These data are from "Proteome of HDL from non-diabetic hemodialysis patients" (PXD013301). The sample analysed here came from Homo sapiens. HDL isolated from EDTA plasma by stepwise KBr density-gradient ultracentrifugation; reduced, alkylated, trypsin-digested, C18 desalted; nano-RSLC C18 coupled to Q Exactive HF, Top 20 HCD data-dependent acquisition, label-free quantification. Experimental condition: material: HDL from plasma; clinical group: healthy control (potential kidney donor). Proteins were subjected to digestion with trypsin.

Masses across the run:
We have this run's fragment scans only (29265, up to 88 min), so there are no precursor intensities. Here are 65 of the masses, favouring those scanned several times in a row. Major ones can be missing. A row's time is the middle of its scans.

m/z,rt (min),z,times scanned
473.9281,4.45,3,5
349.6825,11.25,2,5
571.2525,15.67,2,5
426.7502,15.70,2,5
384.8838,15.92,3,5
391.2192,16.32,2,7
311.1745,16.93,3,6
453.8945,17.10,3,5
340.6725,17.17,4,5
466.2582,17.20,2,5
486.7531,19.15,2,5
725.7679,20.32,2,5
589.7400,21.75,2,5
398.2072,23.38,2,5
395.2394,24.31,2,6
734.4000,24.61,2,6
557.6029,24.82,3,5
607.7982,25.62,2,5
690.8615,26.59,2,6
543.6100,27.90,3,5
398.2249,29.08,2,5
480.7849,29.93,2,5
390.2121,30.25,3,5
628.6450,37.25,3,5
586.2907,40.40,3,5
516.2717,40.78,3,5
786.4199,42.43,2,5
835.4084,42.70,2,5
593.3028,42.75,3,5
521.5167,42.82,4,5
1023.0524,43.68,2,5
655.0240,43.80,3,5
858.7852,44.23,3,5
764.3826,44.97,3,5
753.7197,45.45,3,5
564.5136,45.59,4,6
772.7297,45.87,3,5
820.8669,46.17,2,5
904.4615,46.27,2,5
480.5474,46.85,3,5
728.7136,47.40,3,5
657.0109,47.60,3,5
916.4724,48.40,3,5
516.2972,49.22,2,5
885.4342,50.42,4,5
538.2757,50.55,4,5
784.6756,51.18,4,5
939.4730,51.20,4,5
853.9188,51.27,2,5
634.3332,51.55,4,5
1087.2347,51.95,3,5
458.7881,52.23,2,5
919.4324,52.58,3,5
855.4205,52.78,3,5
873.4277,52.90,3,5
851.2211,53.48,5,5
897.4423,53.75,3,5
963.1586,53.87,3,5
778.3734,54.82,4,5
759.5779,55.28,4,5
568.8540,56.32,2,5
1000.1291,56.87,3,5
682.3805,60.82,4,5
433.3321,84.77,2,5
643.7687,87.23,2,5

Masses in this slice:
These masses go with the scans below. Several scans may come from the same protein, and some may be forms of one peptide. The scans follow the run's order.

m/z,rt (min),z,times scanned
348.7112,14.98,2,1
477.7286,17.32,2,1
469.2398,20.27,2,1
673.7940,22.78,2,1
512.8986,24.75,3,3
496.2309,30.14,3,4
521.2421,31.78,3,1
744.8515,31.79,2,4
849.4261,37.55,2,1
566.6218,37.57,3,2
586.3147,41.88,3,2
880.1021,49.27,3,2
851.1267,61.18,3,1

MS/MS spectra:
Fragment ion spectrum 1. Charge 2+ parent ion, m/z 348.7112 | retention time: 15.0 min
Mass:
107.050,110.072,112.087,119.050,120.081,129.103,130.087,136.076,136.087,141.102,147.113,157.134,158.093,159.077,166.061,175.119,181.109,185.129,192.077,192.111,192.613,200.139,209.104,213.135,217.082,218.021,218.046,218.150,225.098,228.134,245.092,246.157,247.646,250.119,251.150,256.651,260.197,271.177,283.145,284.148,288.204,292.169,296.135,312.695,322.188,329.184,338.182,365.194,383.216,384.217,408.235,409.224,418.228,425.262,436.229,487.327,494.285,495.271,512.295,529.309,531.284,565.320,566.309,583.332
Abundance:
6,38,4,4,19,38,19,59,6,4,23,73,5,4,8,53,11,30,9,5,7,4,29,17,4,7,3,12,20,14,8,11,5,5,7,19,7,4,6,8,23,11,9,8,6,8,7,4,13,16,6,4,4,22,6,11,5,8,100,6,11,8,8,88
Proposed sequence: KAAHAAK
Conf.: 90%
Alternative assignments: -
Peaks accounted for: y1 +K 147.11, y2 +A 218.15, b2 +KA 200.14, b3 +A 271.18, b4 +H 408.24, y1-18 129.10, y1-17 130.09, y4-17 409.22, immonium H 110.07

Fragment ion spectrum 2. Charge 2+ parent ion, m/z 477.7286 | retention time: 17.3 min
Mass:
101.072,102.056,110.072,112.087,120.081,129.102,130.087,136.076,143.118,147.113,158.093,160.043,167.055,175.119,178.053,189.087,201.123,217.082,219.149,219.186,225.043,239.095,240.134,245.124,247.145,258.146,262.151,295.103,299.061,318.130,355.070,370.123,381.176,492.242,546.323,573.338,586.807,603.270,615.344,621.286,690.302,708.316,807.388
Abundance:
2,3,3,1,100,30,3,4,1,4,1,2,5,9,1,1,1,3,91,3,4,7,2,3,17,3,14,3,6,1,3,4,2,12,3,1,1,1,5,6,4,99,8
Proposed sequence: FVSETESR
Conf.: 99%
Alternative assignments: -
Peaks accounted for: y1 +R 175.12, y2 +S 262.15, y4 +TE 492.24, y5 +E 621.29, y6 +S 708.32, y7 +V 807.39, b2 +FV 247.15, y1-17 158.09, y2-17 245.12, y5-18 603.27, y6-18 690.30, a2 219.15, int SE-28 189.09, int SE 217.08, int SET 318.13, immonium E 102.06, immonium R-17 112.09, immonium F 120.08

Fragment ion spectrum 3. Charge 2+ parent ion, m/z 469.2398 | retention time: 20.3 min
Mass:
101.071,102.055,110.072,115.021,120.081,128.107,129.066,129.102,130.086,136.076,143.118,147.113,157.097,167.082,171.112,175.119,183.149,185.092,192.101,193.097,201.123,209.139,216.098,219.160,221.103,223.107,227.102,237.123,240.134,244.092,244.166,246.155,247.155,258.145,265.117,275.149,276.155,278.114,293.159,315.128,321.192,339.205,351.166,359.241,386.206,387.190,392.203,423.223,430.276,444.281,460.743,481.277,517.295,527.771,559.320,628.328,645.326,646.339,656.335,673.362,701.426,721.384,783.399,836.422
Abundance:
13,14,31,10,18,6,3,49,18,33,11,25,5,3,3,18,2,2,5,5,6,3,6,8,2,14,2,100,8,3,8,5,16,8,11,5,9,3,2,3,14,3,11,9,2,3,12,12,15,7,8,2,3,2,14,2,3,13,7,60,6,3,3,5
Proposed sequence: TYNEALAR
Conf.: 99%
Alternative assignments: -
Peaks accounted for: y1 +R 175.12, y2 +A 246.16, y3 +L 359.24, y4 +A 430.28, y5 +E 559.32, y6 +N 673.36, y7 +Y 836.42, b2 +TY 265.12, y6-17 656.34, a2 237.12, a3 351.17, int NE-28 216.10, int NE 244.09, int YN 278.11, int NEA 315.13, immonium E 102.06, immonium Y 136.08

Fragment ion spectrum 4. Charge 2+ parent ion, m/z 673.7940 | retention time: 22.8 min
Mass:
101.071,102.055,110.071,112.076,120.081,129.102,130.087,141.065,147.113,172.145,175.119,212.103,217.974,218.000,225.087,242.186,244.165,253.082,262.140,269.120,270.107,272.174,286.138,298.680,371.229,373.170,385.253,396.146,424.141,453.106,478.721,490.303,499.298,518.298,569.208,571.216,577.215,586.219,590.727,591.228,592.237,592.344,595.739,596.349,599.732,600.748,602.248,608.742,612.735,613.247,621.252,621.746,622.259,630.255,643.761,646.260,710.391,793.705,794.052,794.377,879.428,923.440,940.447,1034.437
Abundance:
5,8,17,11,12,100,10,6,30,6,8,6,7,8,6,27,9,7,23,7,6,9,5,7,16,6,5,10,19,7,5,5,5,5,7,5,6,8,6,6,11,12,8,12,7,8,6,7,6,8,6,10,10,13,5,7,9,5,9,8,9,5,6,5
Proposed sequence: LKEFGNTLEDK with an iron(III) ion in place of three protons (+52.911 Da); the site is not settled
Conf.: 90%
Alternative assignments: -
Peaks accounted for: y1 +K 147.11, y2 +D 262.14, y8 923.44, b2 +LK 242.19, b3 +E[Cation:Fe] 424.14, b4 +F 571.22, b10^2 600.75, y1-18 129.10, y1-17 130.09, y3-18 373.17, y10-17^2 608.74, b10-17^2 592.24, a3 396.15, immonium E 102.06, immonium F 120.08

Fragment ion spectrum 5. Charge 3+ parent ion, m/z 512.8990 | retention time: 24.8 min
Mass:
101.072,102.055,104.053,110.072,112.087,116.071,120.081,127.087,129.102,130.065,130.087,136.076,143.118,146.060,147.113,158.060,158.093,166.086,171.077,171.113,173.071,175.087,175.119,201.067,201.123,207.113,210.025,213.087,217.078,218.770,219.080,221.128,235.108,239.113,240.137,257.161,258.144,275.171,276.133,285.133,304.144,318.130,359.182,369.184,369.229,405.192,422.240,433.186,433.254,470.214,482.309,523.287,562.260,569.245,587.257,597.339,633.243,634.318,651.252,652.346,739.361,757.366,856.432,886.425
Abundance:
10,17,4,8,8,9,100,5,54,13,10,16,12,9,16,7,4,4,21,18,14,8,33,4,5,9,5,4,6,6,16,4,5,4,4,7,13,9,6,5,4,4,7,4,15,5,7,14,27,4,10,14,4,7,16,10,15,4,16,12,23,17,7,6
Proposed sequence: M[Oxidation]REW[Dioxidation]FSETFQK
Conf.: 90%
Alternative assignments: -
Peaks accounted for: y1 +K 147.11, y2 +Q 275.17, y3 +F 422.24, y4 +T 523.29, y6 +SE 739.36, y7 +F 886.43, b2 +M[Oxidation]R 304.14, b3 +E 433.19, b4 +W[Dioxidation] 651.25, y1-18 129.10, y1-17 130.09, y2-18 257.16, y2-17 258.14, y5-18 634.32, b4-64 587.26, b4-18 633.24, a3 405.19, int SET 318.13, immonium Q 101.07, immonium E 102.06, immonium M 104.05, immonium R-17 112.09, immonium F 120.08

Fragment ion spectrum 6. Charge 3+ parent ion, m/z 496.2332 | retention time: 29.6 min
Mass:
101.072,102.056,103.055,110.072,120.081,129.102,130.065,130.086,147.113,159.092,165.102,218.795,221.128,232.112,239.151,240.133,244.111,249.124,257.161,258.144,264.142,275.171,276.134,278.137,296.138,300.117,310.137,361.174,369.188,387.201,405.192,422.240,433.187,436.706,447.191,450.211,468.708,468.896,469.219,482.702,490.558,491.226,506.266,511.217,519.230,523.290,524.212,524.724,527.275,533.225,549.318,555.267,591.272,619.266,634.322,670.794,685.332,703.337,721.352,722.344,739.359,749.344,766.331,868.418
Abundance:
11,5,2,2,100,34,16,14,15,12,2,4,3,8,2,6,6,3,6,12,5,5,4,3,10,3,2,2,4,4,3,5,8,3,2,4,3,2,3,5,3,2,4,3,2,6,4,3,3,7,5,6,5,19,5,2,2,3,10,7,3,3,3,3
Relative to scan 5, this peptide measures about 50.00 Da lighter. Recurring here: scan 5's b3, y1, y2, y3 and y4.
Proposed sequence: M[Oxidation]REWFSE[Dehydrated]TFQK
Conf.: 65%
Alternative assignments: M[Oxidation]REWFS[Dehydrated]ETFQK - 25%
Same sequence; the site is what is uncertain.
Fragments explained for the first candidate: y1 +K 147.11, y2 +Q 275.17, y3 +F 422.24, y4 +T 523.29, y5 +E[Dehydrated] 634.32, y6 +S 721.35, y6^2 361.17, y7 +F 868.42, b3 +M[Oxidation]RE 433.19, b4 +W 619.27, b4^2 310.14, b5 +F 766.33, b7^2 +SE[Dehydrated] 482.70, b8^2 +T 533.23, b10^2 +FQ 670.79, y1-18 129.10, y1-17 130.09, y2-18 257.16, y2-17 258.14, y4-17 506.27, y6-18 703.34, b3-64 369.19, b4-64 555.27, a3 405.19, a4 591.27, prec-17^3 490.56, int TF-28 221.13, int TF 249.12, int FQ 276.13, int SE[Dehydrated]T 300.12, int FSE[Dehydrated]T 447.19, immonium Q 101.07, immonium E 102.06, immonium F 120.08, immonium W 159.09

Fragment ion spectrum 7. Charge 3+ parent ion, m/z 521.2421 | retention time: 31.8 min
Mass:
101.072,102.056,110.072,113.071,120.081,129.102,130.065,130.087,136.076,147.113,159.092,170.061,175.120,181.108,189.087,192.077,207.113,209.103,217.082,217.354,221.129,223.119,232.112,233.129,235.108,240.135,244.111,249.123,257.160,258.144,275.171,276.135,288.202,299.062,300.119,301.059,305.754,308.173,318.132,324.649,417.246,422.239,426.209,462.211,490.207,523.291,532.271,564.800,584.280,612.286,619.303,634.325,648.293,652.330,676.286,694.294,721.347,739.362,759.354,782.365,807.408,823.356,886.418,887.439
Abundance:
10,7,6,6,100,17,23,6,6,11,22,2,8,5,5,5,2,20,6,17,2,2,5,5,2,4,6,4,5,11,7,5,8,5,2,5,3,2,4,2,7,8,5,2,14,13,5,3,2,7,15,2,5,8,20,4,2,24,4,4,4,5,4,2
Relative to scan 5, the neutral mass is about 25.03 Da heavier. Shared peaks include that scan's y1, y2, y3, y4 and y6. Shifted by that mass: scan 5's b4 to 676.29.
Proposed sequence: [Carbamidomethyl]-M[Oxidation]REWFSETFQK
Conf.: 65%
Alternative assignments: M[Oxidation]RE[Carbamidomethyl]WFSETFQK - 10%
Same sequence; the site is what is uncertain.
Fragments explained for the first candidate: y1 +K 147.11, y2 +Q 275.17, y3 +F 422.24, y4 +T 523.29, y5 +E 652.33, y6 +S 739.36, b3 +[Carbamidomethyl]-M[Oxidation]RE 490.21, b4 +W 676.29, b5 +F 823.36, y1-18 129.10, y1-17 130.09, y2-18 257.16, y2-17 258.14, y5-18 634.33, y6-18 721.35, b3-64 426.21, b4-64 612.29, b5-64 759.35, a3 462.21, a4 648.29, int SE-28 189.09, int FS-28 207.11, int SE 217.08, int TF-28 221.13, int FS 235.11, int TF 249.12, int FQ 276.14, int SET-18 300.12, int SET 318.13, immonium Q 101.07, immonium E 102.06, immonium F 120.08, immonium W 159.09

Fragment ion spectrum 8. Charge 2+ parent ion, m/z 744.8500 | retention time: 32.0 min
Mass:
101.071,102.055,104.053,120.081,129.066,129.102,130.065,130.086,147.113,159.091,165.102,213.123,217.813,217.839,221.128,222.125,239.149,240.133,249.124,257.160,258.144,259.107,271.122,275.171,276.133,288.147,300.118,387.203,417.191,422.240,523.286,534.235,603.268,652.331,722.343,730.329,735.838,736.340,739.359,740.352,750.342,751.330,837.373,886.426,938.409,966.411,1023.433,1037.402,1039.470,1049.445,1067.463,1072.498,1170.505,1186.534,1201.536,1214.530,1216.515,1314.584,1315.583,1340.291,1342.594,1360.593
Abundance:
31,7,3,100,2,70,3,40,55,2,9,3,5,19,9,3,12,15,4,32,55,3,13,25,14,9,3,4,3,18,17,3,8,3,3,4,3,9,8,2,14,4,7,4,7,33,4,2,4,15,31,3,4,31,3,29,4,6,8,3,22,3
Relative to scan 5, the neutral mass is about 47.99 Da lighter. The peaks in common include scan 5's y1, y2, y3, y4, y6 and y7. Shifted by that mass: scan 5's b4 to 603.27.
Proposed sequence: MREWFSETFQK
Conf.: 99%
Alternative assignments: -
Peaks accounted for: y1 +K 147.11, y2 +Q 275.17, y3 +F 422.24, y4 +T 523.29, y5 +E 652.33, y6 +S 739.36, y7 +F 886.43, y8 +W 1072.50, y9 +E 1201.54, b2 +MR 288.15, b3 +E 417.19, b4 +W 603.27, b5 +F 750.34, b6 +S 837.37, b7 +E 966.41, b8 +T 1067.46, b8^2 534.24, b9 +F 1214.53, b10 +Q 1342.59, y1-18 129.10, y1-17 130.09, y2-18 257.16, y2-17 258.14, y6-17 722.34, b2-17 271.12, b8-18 1049.45, a8 1039.47, a9 1186.53, a10 1314.58, prec-18^2 735.84, prec-17^2 736.34, int TF-28 221.13, int TF 249.12, int FQ 276.13, immonium Q 101.07, immonium E 102.06, immonium M 104.05, immonium F 120.08, immonium W 159.09, a10 iso1 1315.58

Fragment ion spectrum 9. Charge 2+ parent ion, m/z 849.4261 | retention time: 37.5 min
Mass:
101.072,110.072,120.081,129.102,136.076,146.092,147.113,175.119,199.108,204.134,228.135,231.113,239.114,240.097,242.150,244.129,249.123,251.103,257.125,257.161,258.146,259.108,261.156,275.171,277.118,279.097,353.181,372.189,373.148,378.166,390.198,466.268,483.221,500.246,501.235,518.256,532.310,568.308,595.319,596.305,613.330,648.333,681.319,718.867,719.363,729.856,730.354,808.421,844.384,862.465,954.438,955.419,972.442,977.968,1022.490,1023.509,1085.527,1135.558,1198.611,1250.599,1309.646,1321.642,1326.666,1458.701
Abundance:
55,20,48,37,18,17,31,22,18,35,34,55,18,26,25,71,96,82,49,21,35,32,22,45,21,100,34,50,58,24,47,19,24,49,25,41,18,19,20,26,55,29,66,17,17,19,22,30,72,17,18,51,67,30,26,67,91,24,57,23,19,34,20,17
Proposed sequence: SGVQQLIQYYQDQK
Conf.: 99%
Alternative assignments: -
Peaks accounted for: y1 +K 147.11, y2 +Q 275.17, y3 +D 390.20, y4 +Q 518.26, y5 +Y 681.32, y6 +Y 844.38, y7 +Q 972.44, y8 +I 1085.53, y9 +L 1198.61, y10 +Q 1326.67, b3 +SGV 244.13, b4 +Q 372.19, b5 +Q 500.25, b6 +L 613.33, y1-18 129.10, y2-18 257.16, y2-17 258.15, y4-17 501.24, y7-18 954.44, y7-17 955.42, y10-17 1309.65, y11-18^2 718.87, b5-17 483.22, b6-18 595.32, b6-17 596.31, int VQ 228.14, int QL 242.15, int QQ 257.13, immonium Q 101.07, immonium Y 136.08, y11-18^2 iso1 719.36

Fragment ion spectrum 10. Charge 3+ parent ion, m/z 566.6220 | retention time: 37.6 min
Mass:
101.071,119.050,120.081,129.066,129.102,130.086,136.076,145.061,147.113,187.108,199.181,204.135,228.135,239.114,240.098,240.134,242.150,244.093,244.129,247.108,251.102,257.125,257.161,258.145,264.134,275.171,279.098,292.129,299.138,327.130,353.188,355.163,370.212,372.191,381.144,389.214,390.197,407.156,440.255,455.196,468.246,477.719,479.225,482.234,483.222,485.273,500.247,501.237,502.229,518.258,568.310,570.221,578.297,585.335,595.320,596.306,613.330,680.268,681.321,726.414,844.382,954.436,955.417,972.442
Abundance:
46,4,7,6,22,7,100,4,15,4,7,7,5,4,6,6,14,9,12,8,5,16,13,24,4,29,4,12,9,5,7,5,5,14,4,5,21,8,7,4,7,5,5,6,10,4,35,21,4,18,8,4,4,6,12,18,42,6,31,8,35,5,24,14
Same neutral mass as scan 9, in a different charge state and at about the same time. The peaks in common include that scan's b6, y1, y2, y3, y4, y5, y6 and y7.
Proposed sequence: SGVQQLIQYYQDQK
Conf.: 99%
Alternative assignments: -
Peaks accounted for: y1 +K 147.11, y2 +Q 275.17, y3 +D 390.20, y4 +Q 518.26, y5 +Y 681.32, y6 +Y 844.38, y7 +Q 972.44, b2 +SG 145.06, b3 +V 244.13, b4 +Q 372.19, b5 +Q 500.25, b6 +L 613.33, b7 +I 726.41, y1-18 129.10, y1-17 130.09, y2-18 257.16, y2-17 258.15, y7-18 954.44, y7-17 955.42, y7-18^2 477.72, b4-17 355.16, b5-18 482.23, b5-17 483.22, b6-18 595.32, b6-17 596.31, a6 585.34, int VQ 228.14, int QL 242.15, int QD 244.09, int QQ 257.13, int QY-28 264.13, int QY 292.13, int YQD 407.16, int QYY 455.20, int YYQD 570.22, immonium Q 101.07, immonium Y 136.08

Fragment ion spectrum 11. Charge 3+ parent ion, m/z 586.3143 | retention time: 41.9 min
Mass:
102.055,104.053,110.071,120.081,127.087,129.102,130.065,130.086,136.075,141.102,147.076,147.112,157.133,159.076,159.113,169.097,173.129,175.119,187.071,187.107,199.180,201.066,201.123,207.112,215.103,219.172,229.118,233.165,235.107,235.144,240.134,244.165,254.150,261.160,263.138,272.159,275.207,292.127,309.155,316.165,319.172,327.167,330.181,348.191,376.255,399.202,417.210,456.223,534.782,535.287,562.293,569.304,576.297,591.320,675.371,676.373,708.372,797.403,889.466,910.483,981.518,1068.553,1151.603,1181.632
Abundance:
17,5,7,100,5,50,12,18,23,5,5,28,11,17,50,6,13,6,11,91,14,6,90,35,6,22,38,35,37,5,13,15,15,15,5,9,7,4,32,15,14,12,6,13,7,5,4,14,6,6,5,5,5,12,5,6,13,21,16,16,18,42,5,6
Proposed sequence: AIYEVLFREGVM[Dioxidation]VAK
Conf.: 35%
Alternative assignments: -
Peaks accounted for: y1 +K 147.11, y3^2 +VA 159.11, y9 1068.55, y9^2 534.78, y10 +L 1181.63, y10^2 591.32, b3 +AIY 348.19, b5 +EV 576.30, y1-18 129.10, y1-17 130.09, y2-17 201.12, y5-17 562.29, b3-18 330.18, b14-17^2 797.40, a2 157.13, immonium E 102.06, immonium M 104.05, immonium F 120.08, immonium Y 136.08, y9^2 iso1 535.29

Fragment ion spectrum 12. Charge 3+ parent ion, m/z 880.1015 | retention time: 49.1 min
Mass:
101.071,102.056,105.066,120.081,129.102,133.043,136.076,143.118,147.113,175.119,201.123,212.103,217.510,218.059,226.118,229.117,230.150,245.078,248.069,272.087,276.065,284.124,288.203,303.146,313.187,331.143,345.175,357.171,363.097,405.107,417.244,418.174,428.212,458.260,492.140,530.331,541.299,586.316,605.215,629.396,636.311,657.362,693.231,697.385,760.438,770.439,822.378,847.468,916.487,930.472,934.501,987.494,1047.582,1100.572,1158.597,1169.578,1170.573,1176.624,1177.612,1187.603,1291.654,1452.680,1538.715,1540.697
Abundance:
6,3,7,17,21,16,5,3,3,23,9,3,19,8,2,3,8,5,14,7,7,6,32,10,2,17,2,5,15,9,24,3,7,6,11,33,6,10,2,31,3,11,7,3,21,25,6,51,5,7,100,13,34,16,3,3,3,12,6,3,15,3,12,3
Proposed sequence: TKDLQAIC[Carbamidomethyl]GISC[Carbamidomethyl]DELSSMVLELR
Conf.: 99%
Alternative assignments: -
Peaks accounted for: y1 +R 175.12, y2 +L 288.20, y3 +E 417.24, y4 +L 530.33, y5 +V 629.40, y6 +M 760.44, y7 +S 847.47, y8 +S 934.50, y9 +L 1047.58, y10 +E 1176.62, y11 +D 1291.65, y13 +SC[Carbamidomethyl] 1538.72, b2 +TK 230.15, b3 +D 345.18, b4 +L 458.26, b5 +Q 586.32, b7 +AI 770.44, b8 +C[Carbamidomethyl] 930.47, b9 +G 987.49, b10 +I 1100.57, b11 +S 1187.60, y8-18 916.49, b11-17 1170.57, int IS 201.12, int C[Carbamidomethyl]G 218.06, int DL 229.12, int DE 245.08, int SC[Carbamidomethyl] 248.07, int C[Carbamidomethyl]D 276.07, int LQA 313.19, int IC[Carbamidomethyl]G 331.14, int SC[Carbamidomethyl]D 363.10, int C[Carbamidomethyl]DE 405.11, int C[Carbamidomethyl]GIS 418.17, int DLQA 428.21, int SC[Carbamidomethyl]DE 492.14, immonium Q 101.07, immonium E 102.06, immonium C(cam) 133.04

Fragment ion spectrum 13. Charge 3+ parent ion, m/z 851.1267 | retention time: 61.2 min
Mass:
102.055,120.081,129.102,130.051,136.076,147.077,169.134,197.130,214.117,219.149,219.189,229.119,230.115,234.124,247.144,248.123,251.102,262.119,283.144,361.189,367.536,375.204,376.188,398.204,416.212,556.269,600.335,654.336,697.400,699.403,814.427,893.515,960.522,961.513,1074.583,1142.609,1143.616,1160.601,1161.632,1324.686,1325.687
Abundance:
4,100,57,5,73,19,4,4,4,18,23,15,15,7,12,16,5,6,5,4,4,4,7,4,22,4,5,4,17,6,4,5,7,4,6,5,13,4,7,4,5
Proposed sequence: KQFTAGSYDILTIKAVDNGRPQK as its M+1 isotope
Conf.: 50%
Alternative assignments: -
Peaks accounted for: y6 699.40, y7 +D 814.43, b10^2 556.27, b12 +LT 1325.69, y1-18 129.10, b2-18^2 120.08, b12-18^2 654.34, int TAG 230.12, immonium Y 136.08

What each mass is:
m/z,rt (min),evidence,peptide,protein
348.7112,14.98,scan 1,KAAHAAK,PIP4K2A (or a close relative)
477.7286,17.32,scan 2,FVSETESR,FGA
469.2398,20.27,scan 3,TYNEALAR,UNC13D
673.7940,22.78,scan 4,"LKEFGNTLEDK and an iron(III) ion in place of three protons (+52.911 Da), position not fixed by the fragments",APOC1
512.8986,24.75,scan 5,M[Oxidation]REW[Dioxidation]FSETFQK,APOC1
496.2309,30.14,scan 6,M[Oxidation]REWFSE[Dehydrated]TFQK (site uncertain),APOC1
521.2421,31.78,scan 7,[Carbamidomethyl]-M[Oxidation]REWFSETFQK (uncertain),"APOC1, if the peptide is right"
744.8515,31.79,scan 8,MREWFSETFQK,APOC1
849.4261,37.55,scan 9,SGVQQLIQYYQDQK,APOF
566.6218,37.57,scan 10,SGVQQLIQYYQDQK,APOF
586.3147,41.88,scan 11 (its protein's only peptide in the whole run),AIYEVLFREGVM[Dioxidation]VAK (only a guess),"PLEC, if the peptide is right (rests on one peptide)"
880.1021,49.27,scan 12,TKDLQAIC[Carbamidomethyl]GISC[Carbamidomethyl]DELSSMVLELR,THBS1
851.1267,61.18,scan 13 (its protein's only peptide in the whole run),KQFTAGSYDILTIKAVDNGRPQK as its M+1 isotope (uncertain),"FAT3, if the peptide is right (rests on one peptide)"

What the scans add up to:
- Scans 4, 5, 6 and 8: 2 peptides of Apolipoprotein C-I (APOC1, P02654). These scans cover residues 37-47 and 64-74 of its 83 residues. Scan 7 may belong here too.